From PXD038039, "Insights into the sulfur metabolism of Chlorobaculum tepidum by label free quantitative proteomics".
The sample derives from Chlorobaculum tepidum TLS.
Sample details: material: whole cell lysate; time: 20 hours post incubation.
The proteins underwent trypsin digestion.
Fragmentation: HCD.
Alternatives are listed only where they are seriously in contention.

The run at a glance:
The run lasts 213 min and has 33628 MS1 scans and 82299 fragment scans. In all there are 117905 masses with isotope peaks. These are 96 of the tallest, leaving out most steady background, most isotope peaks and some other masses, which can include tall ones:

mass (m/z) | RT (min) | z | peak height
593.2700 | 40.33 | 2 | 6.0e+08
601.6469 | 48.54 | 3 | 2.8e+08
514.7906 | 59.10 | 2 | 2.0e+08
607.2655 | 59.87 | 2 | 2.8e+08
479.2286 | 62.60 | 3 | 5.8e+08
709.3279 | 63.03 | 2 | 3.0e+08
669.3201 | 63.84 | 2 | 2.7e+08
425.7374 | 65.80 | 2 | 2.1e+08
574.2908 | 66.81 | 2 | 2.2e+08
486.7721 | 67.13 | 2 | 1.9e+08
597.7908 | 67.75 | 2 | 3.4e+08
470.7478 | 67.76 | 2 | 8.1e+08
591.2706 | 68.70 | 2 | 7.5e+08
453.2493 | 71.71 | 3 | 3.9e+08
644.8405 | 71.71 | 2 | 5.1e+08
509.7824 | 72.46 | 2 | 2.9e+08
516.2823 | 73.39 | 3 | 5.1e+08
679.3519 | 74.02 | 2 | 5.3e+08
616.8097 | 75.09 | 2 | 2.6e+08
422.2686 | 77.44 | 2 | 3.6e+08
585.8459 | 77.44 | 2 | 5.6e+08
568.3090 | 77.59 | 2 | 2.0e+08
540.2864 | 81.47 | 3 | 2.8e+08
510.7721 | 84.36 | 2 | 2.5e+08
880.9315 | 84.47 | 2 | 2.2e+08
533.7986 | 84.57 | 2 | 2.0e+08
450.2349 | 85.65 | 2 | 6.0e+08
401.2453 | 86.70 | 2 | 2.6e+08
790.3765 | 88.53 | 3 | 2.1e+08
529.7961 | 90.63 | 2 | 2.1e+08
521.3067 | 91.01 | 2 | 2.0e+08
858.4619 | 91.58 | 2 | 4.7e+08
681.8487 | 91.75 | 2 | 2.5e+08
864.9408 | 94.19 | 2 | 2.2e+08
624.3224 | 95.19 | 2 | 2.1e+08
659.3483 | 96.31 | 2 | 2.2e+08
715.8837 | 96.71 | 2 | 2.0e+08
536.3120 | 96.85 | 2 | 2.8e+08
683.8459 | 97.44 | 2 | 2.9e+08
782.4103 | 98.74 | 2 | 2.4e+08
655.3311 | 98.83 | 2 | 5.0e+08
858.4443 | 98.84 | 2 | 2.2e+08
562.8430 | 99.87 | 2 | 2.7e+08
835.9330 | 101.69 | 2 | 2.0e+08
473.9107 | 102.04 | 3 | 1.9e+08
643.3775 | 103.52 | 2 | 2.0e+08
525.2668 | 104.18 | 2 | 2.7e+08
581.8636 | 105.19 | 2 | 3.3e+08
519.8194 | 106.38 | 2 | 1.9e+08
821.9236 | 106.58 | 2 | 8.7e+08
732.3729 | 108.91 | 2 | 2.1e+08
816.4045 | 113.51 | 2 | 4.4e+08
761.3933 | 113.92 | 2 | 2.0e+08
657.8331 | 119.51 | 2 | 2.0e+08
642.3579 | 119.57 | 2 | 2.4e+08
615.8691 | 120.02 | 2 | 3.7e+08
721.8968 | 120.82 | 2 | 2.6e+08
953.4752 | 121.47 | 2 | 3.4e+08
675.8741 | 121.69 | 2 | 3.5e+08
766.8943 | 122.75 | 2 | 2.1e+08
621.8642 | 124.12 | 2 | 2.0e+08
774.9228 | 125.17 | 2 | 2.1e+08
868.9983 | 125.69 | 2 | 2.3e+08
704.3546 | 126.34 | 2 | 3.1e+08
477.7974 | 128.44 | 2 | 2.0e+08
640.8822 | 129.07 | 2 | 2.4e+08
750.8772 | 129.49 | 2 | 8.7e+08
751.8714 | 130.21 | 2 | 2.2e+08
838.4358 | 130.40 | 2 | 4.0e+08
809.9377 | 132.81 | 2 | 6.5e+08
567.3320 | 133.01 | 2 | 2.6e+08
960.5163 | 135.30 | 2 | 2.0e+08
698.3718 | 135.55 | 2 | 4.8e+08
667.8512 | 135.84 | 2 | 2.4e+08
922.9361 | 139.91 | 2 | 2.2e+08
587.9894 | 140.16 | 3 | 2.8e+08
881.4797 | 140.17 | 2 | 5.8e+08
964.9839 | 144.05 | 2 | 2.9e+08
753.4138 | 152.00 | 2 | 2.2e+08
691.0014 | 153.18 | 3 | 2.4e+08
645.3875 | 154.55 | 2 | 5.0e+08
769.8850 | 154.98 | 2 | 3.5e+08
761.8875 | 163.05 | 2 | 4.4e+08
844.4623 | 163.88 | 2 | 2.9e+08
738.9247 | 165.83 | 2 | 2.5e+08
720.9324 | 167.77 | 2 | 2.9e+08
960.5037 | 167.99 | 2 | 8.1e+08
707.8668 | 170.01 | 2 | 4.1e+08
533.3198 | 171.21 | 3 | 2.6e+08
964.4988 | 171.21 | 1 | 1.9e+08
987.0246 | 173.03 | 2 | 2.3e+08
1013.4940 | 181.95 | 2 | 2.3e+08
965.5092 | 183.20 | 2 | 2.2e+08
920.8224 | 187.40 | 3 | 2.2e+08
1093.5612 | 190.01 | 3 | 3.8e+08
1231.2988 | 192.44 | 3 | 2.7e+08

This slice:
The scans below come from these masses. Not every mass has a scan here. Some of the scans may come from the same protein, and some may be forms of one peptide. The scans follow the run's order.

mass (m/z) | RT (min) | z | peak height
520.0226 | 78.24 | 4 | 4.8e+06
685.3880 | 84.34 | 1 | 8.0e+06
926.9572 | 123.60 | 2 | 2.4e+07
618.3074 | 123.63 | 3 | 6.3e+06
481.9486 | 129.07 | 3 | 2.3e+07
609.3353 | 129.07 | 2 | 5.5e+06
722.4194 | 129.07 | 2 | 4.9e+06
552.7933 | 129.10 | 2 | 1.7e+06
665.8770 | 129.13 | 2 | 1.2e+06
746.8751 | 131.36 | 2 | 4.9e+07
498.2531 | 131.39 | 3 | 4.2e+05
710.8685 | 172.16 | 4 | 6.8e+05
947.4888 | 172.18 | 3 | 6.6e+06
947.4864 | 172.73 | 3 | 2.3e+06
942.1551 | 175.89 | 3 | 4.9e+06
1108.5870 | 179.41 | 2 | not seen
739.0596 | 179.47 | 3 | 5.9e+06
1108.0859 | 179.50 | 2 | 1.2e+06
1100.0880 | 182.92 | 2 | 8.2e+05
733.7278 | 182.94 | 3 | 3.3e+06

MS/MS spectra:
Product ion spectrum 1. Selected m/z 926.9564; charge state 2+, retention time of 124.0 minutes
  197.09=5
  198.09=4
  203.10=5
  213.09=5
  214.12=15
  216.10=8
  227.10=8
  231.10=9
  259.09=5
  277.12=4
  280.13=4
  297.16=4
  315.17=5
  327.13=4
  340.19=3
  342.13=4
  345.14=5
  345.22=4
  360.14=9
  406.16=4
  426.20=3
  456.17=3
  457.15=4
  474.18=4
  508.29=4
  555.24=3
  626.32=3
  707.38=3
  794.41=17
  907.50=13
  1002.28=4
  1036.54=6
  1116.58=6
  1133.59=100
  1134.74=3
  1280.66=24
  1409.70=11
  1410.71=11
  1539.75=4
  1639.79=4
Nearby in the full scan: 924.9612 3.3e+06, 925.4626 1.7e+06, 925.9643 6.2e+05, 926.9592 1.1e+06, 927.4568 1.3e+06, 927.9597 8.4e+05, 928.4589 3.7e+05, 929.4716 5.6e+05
Rank 1: VNTEEFPEISAQYGIR [very high]
Source protein: Thioredoxin (CT1215, Q8KD40)
Peak labels:
  1133.59 y10
  1280.66 y11
  794.41 y7
  214.12 b2
  907.50 y8
  1410.71 y12 13C
  1409.70 y12
  360.14 int. TEE
  231.10 int. TE
  227.10 int. PE
  216.10 int. NT
  1036.54 y9
  1116.58 y10-NH3
  315.17 b3
  203.10 int. TE-CO
  345.14 int. NTE
  259.09 int. EE
  197.09 b2-NH3
  213.09 int. TE-H2O
  406.16 int. EEF
  474.18 int. NTEE
  508.29 y4
  198.09 int. NT-H2O
  297.16 b3-H2O
  1639.79 y14
  342.13 int. TEE-H2O
  277.12 int. EF
  327.13 int. NTE-H2O
  345.22 y3
  707.38 y6
  340.19 int. PEI
  555.24 b5-H2O
  626.32 int. PEISAQ
  426.20 b4-H2O

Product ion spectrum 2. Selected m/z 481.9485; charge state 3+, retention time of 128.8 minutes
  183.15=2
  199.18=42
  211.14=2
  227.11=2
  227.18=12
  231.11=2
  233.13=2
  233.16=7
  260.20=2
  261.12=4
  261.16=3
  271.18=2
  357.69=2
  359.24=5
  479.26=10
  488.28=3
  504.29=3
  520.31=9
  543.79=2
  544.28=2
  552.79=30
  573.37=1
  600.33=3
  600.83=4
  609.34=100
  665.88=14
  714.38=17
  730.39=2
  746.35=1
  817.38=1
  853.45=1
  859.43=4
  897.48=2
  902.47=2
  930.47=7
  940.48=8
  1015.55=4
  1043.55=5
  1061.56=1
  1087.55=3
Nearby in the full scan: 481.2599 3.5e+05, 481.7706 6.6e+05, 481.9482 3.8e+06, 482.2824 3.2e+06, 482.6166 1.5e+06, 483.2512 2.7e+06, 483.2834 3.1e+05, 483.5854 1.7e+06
Rank 1: LILFSRPEEALR [very high]
Source protein: Thioredoxin (CT1215, Q8KD40)
Peak labels:
  609.34 y10++
  199.18 a2
  552.79 y9++
  714.38 y6
  665.88 y11++
  227.18 b2
  479.26 y8++
  940.48 y8-NH3
  233.16 int. LF-CO
  359.24 y3
  600.83 y10-NH3++
  600.33 y10-H2O++
  488.28 y4
  1087.55 y9-NH3
  504.29 int. LFSR
  261.16 int. LF
  544.28 y9-NH3++
  357.69 y6++
  271.18 y2-NH3
  543.79 y9-H2O++
  853.45 y7-NH3

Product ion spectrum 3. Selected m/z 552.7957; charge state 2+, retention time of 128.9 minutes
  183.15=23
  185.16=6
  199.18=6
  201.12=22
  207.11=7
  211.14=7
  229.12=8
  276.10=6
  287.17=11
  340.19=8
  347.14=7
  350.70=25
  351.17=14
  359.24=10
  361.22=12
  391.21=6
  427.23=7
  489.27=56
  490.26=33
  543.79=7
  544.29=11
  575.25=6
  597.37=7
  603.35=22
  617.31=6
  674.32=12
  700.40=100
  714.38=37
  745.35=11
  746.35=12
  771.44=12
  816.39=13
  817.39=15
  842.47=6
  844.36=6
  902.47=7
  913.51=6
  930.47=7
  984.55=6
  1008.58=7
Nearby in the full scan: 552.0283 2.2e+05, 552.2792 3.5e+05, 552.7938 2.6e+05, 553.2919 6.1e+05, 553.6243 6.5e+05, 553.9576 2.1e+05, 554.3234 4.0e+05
Rank 1: FSRPEEALR [very high]
Source protein: Thioredoxin (CT1215, Q8KD40)
Peak labels:
  714.38 y6
  817.39 b7
  746.35 b6
  544.29 precursor-NH3++
  359.24 y3
  543.79 precursor-H2O++
  207.11 a2
  930.47 b8
  427.23 y7-NH3++
  391.21 b3
  617.31 b5

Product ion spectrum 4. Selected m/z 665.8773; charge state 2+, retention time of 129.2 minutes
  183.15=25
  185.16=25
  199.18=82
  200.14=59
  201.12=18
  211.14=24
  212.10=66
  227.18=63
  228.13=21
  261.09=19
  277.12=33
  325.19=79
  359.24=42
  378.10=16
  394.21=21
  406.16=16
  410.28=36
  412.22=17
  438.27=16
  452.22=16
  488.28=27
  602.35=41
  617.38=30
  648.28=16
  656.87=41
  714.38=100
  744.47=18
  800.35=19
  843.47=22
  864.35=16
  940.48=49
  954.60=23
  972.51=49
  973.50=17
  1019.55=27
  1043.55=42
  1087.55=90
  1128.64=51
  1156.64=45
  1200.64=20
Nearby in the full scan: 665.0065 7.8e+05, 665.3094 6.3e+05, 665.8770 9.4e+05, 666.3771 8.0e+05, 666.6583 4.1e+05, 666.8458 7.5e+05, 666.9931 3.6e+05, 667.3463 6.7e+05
Compared with scan 2, the neutral mass is about 113.08 Da lighter. The peaks in common include scan 2's b2, y3, y4 and y6.
Rank 1: ILFSRPEEALR [very high]
Source protein: Thioredoxin (CT1215, Q8KD40)
Peak labels:
  714.38 y6
  1087.55 y9-NH3
  199.18 a2
  227.18 b2
  1128.64 a10
  940.48 y8-NH3
  972.51 b8
  1156.64 b10
  1043.55 b9
  359.24 y3
  656.87 precursor-H2O++
  617.38 b5
  488.28 y4
  843.47 b7
  1200.64 y10-NH3

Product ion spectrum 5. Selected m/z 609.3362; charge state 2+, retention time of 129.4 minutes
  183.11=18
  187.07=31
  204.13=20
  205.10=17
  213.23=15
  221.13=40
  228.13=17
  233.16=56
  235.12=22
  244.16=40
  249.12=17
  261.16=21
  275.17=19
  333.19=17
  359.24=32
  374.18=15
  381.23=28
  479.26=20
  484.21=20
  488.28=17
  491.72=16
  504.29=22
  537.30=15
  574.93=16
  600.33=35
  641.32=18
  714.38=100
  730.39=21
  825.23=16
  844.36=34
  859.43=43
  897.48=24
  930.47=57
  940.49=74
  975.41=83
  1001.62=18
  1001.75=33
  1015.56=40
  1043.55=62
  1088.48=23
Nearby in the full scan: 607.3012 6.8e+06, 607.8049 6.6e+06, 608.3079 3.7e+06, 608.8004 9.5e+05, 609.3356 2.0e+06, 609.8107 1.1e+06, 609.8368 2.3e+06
Compared with scan 3, this peptide measures about 113.08 Da heavier. The two peak together, so the shorter may have broken off the longer in the ion source. The peaks in common include that scan's y3 and y6. Shifted by that mass: scan 3's b3 to 504.29 (b4 here), b5 to 730.39 (b6 here), b6 to 859.43 (b7 here), b7 to 930.47 (b8 here), b8 to 1043.55 (b9 here).
Rank 1: LFSRPEEALR [very high]
Source protein: Thioredoxin (CT1215, Q8KD40)
Peak labels:
  714.38 y6
  940.49 y8-NH3
  1043.55 b9
  930.47 b8
  233.16 a2
  859.43 b7
  1015.56 a9
  600.33 precursor-H2O++
  359.24 y3
  504.29 b4
  730.39 b6
  261.16 b2
  479.26 y8++
  488.28 y4

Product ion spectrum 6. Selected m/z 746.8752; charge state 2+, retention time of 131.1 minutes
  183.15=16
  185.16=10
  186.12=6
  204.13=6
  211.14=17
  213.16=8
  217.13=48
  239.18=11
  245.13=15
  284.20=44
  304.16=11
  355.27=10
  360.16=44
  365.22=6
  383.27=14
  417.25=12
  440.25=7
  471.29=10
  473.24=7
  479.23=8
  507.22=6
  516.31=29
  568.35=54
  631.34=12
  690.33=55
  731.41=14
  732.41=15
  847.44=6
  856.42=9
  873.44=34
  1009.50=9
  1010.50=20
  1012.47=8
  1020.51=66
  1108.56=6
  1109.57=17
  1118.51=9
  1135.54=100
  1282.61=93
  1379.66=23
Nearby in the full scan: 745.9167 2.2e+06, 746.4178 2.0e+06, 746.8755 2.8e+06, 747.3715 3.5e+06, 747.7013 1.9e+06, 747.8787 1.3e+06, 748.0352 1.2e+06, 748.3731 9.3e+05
Rank 1: IPFDFQNDVIER [very high]
Source protein: Thioredoxin (CT1215, Q8KD40)
Peak labels:
  1135.54 y9
  1282.61 y10
  1020.51 y8
  690.33 y11++
  217.13 int. PF-CO
  360.16 int. PFD
  873.44 y7
  516.31 y4
  1379.66 y11
  211.14 b2
  183.15 a2
  245.13 int. PF
  417.25 y3
  631.34 y5
  304.16 y2
  185.16 int. VI-CO
  1118.51 y9-NH3
  856.42 y7-NH3
  213.16 int. VI
  473.24 b4
  507.22 int. PFDF
Apparently also in the isolation window: VALVVYDYPPGLGK, 2+, precursor 745.92. Ions: y2 204.13, b3 284.20, b4 383.27, y5 471.29, y6 568.35, y7 731.41, y9 1009.50, y10 1108.56

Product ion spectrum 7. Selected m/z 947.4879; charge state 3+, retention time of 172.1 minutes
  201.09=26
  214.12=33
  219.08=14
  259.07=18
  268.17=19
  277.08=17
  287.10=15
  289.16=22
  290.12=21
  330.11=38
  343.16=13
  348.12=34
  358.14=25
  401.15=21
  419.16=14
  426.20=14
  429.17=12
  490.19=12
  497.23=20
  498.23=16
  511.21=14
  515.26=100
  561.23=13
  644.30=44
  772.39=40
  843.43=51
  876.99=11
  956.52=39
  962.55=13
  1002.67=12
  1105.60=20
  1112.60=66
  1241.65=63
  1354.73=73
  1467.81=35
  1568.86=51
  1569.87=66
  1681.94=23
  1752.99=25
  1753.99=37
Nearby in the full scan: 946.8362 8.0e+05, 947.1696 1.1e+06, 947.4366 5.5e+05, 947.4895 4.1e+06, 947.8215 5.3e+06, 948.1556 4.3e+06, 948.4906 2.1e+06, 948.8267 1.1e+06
Rank 1: AAAEM[Oxidation]AAGNDAVAITLLEGVLAKEPENR [very high]
Source protein: Thioredoxin (CT1215, Q8KD40)
Peak labels:
  515.26 y4
  1354.73 y12
  1569.87 y14 13C
  1112.60 y10
  1241.65 y11
  1568.86 y14
  843.43 y7
  644.30 y5
  772.39 y6
  956.52 y8
  330.11 int. AEM[Oxidation]-H2O
  1753.99 y16 13C
  1467.81 y13
  348.12 int. AEM[Oxidation]
  214.12 b3
  201.09 int. AE
  1752.99 y16
  358.14 int. AGND
  1681.94 y15
  289.16 y2
  290.12 int. M[Oxidation]AA
  497.23 b6-CH4SO
  259.07 int. EM[Oxidation]-H2O
  277.08 int. EM[Oxidation]
  498.23 y4-NH3
  287.10 int. GND
  426.20 b5-CH4SO
  419.16 int. AAEM[Oxidation]
  219.08 int. M[Oxidation]A
  343.16 b4
  561.23 b6
  490.19 b5
  876.99 y16++

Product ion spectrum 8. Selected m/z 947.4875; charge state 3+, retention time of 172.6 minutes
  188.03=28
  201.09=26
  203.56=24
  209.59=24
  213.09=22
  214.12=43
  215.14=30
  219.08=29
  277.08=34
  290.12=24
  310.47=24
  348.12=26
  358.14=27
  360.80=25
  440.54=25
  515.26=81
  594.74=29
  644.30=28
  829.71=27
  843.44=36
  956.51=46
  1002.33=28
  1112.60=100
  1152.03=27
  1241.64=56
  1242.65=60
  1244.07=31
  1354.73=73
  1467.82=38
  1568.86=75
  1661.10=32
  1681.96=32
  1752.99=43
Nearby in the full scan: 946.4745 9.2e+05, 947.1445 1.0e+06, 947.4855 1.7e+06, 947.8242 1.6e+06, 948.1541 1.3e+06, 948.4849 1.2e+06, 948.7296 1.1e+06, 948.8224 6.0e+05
The same precursor as scan 7. Recurring here: scan 7's y8, y10, y11, y12, y13, y14, y15 and y16.
Rank 1: AAAEM[Oxidation]AAGNDAVAITLLEGVLAKEPENR [high]
Source protein: Thioredoxin (CT1215, Q8KD40)
Peak labels:
  1112.60 y10
  515.26 y4
  1568.86 y14
  1354.73 y12
  1241.64 y11
  956.51 y8
  1752.99 y16
  214.12 b3
  1467.82 y13
  843.44 y7
  277.08 int. EM[Oxidation]
  1681.96 y15
  215.14 int. IT
  219.08 int. M[Oxidation]A
  644.30 y5
  358.14 int. AGND
  201.09 int. AE
  348.12 int. AEM[Oxidation]
  290.12 int. M[Oxidation]AA

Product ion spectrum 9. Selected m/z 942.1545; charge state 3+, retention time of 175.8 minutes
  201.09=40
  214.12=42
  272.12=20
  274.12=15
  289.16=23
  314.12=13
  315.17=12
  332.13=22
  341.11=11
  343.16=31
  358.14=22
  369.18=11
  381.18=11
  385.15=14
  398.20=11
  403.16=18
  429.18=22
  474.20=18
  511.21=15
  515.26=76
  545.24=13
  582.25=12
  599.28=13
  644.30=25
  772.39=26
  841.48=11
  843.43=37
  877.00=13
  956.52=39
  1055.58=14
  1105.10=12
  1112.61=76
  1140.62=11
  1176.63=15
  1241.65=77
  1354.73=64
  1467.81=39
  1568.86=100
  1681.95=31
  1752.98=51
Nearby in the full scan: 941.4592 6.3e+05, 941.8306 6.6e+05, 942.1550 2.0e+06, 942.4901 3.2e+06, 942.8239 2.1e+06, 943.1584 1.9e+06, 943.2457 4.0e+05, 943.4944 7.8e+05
Against scan 8, this peptide measures about 16.00 Da lighter. The peaks in common include that scan's y8, y10, y11, y12, y13, y14, y15 and y16.
Rank 1: AAAEMAAGNDAVAITLLEGVLAKEPENR [very high]
Source protein: Thioredoxin (CT1215, Q8KD40)
Peak labels:
  1568.86 y14
  1241.65 y11
  1112.61 y10
  515.26 y4
  1354.73 y12
  1752.98 y16
  214.12 b3
  201.09 int. AE
  956.52 y8
  1467.81 y13
  843.43 y7
  1681.95 y15
  343.16 b4
  772.39 y6
  644.30 y5
  289.16 y2
  358.14 int. AGND
  332.13 int. AEM
  272.12 int. AAE
  474.20 b5
  403.16 int. AAEM
  274.12 int. MAA
  1055.58 y9
  877.00 y16++
  314.12 int. AEM-H2O
  545.24 b6
  315.17 a4
  1105.10 y21++
  1140.62 y22++
  841.48 y15++

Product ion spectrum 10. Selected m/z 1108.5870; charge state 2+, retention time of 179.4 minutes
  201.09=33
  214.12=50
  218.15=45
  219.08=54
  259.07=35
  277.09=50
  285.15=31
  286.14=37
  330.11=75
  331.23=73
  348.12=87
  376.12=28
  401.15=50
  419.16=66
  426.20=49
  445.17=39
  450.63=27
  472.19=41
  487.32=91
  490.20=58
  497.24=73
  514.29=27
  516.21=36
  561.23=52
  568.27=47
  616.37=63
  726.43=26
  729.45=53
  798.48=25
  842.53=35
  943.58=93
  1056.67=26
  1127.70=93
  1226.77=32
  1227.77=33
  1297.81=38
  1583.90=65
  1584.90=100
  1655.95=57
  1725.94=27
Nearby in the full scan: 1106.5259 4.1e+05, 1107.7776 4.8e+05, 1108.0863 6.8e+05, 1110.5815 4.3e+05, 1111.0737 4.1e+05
Rank 1: AAAEM[Oxidation]AAGNDAVAITLLEGVLAK isolated at M+1 [very high]
Source protein: Thioredoxin (CT1215, Q8KD40)
Peak labels:
  1584.90 y16 13C
  943.58 y9
  1127.70 y11
  487.32 y5
  348.12 int. AEM[Oxidation]
  330.11 int. AEM[Oxidation]-H2O
  497.24 b6-CH4SO
  331.23 y3
  419.16 int. AAEM[Oxidation]
  1583.90 y16
  616.37 y6
  490.20 b5
  219.08 int. M[Oxidation]A
  729.45 y7
  561.23 b6
  277.09 int. EM[Oxidation]
  214.12 b3
  426.20 b5-CH4SO
  568.27 b7-CH4SO
  218.15 y2
  472.19 b5-H2O
  1297.81 y13
  286.14 int. DAV
  842.53 y8
  259.07 int. EM[Oxidation]-H2O
  1227.77 y12 13C
  201.09 int. AE
  1226.77 y12
  1056.67 y10

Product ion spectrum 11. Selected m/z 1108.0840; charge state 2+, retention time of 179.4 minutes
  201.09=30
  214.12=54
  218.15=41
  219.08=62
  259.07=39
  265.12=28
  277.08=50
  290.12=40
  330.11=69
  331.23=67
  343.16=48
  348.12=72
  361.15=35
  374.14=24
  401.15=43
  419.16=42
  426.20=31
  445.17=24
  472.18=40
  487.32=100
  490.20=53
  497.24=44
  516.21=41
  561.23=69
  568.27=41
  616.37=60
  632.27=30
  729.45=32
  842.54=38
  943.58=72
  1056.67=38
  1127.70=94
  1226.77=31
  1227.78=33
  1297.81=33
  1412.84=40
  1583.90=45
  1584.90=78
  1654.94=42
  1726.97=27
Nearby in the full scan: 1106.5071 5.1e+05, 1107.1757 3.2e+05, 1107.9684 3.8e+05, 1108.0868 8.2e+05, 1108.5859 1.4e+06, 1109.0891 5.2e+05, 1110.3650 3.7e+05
Against scan 8, this peptide measures about 625.29 Da lighter. Recurring here: scan 8's b3. Moved by the same mass: that scan's y7 to 218.15 (y2 here), y8 to 331.23 (y3 here), y10 to 487.32 (y5 here), y12 to 729.45 (y7 here), y13 to 842.54 (y8 here).
Rank 1: AAAEM[Oxidation]AAGNDAVAITLLEGVLAK [very high]
Source protein: Thioredoxin (CT1215, Q8KD40)
Peak labels:
  487.32 y5
  1127.70 y11
  1584.90 y16 13C
  943.58 y9
  348.12 int. AEM[Oxidation]
  561.23 b6
  330.11 int. AEM[Oxidation]-H2O
  331.23 y3
  219.08 int. M[Oxidation]A
  616.37 y6
  214.12 b3
  490.20 b5
  277.08 int. EM[Oxidation]
  343.16 b4
  1583.90 y16
  497.24 b6-CH4SO
  1654.94 y17
  419.16 int. AAEM[Oxidation]
  218.15 y2
  568.27 b7-CH4SO
  472.18 b5-H2O
  1412.84 y14
  290.12 int. M[Oxidation]AA
  259.07 int. EM[Oxidation]-H2O
  1056.67 y10
  842.54 y8
  1227.78 y12 13C
  1297.81 y13
  729.45 y7
  1226.77 y12
  426.20 b5-CH4SO
  201.09 int. AE
  632.27 b7

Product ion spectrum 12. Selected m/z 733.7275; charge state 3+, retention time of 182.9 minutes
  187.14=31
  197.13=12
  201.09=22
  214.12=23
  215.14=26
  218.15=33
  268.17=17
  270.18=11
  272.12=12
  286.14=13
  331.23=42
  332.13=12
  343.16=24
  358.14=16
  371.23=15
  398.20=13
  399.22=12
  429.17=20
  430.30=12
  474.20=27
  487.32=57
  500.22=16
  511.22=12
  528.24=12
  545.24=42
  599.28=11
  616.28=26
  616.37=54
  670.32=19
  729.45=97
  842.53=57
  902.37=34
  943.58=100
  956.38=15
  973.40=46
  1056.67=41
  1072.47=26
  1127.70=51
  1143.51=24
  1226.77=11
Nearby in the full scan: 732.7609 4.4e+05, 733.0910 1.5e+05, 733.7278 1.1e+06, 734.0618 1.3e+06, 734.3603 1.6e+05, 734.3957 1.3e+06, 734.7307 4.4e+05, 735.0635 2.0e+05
Against scan 11, this peptide measures about 15.99 Da lighter. Shared peaks include that scan's y5, y6, y7, y8, y9, y10, y11 and y12. Moved by the same mass: scan 11's b5 to 474.20, b6 to 545.24, b7 to 616.28.
Rank 1: AAAEMAAGNDAVAITLLEGVLAK [very high]
Source protein: Thioredoxin (CT1215, Q8KD40)
Peak labels:
  943.58 y9
  729.45 y7
  487.32 y5
  842.53 y8
  616.37 y6
  1127.70 y11
  973.40 b11
  331.23 y3
  545.24 b6
  1056.67 y10
  902.37 b10
  218.15 y2
  187.14 int. IT-CO
  474.20 b5
  1072.47 b12
  215.14 int. IT
  616.28 b7
  343.16 b4
  1143.51 b13
  214.12 b3
  201.09 int. AE
  358.14 int. AGND
  956.38 b11-NH3
  286.14 int. DAV
  399.22 int. LEGV
  197.13 int. IT-H2O
  332.13 int. AEM
  430.30 y4
  272.12 int. AAE
  1226.77 y12
  270.18 int. GVL

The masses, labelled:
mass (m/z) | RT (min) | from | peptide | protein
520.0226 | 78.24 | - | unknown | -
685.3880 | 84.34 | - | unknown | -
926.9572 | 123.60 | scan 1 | VNTEEFPEISAQYGIR | Thioredoxin (Q8KD40)
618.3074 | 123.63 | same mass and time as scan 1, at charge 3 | VNTEEFPEISAQYGIR | Thioredoxin (Q8KD40)
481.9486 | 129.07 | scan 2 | LILFSRPEEALR | Thioredoxin (Q8KD40)
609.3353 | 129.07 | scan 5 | LFSRPEEALR | Thioredoxin (Q8KD40)
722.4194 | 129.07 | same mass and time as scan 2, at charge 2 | LILFSRPEEALR | Thioredoxin (Q8KD40)
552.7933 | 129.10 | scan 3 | FSRPEEALR | Thioredoxin (Q8KD40)
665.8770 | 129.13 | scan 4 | ILFSRPEEALR | Thioredoxin (Q8KD40)
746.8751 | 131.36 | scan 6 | IPFDFQNDVIER | Thioredoxin (Q8KD40)
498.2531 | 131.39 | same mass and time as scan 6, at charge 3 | IPFDFQNDVIER | Thioredoxin (Q8KD40)
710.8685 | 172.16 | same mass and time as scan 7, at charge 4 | AAAEM[Oxidation]AAGNDAVAITLLEGVLAKEPENR | Thioredoxin (Q8KD40)
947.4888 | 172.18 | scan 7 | AAAEM[Oxidation]AAGNDAVAITLLEGVLAKEPENR | Thioredoxin (Q8KD40)
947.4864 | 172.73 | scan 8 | AAAEM[Oxidation]AAGNDAVAITLLEGVLAKEPENR | Thioredoxin (Q8KD40)
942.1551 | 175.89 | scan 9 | AAAEMAAGNDAVAITLLEGVLAKEPENR | Thioredoxin (Q8KD40)
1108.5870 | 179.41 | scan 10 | AAAEM[Oxidation]AAGNDAVAITLLEGVLAK isolated at M+1 | Thioredoxin (Q8KD40)
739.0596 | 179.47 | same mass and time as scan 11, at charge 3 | AAAEM[Oxidation]AAGNDAVAITLLEGVLAK | Thioredoxin (Q8KD40)
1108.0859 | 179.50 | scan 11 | AAAEM[Oxidation]AAGNDAVAITLLEGVLAK | Thioredoxin (Q8KD40)
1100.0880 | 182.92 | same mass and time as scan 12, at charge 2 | AAAEMAAGNDAVAITLLEGVLAK | Thioredoxin (Q8KD40)
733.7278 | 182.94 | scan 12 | AAAEMAAGNDAVAITLLEGVLAK | Thioredoxin (Q8KD40)

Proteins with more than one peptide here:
- Scans 1, 2, 3, 4, 5, 6, 7, 8, 9, 10, 11 and 12: 8 peptides of Thioredoxin (CT1215, Q8KD40). These scans cover residues 5-16, 57-72, 117-144 and 153-164 of its 268 residues.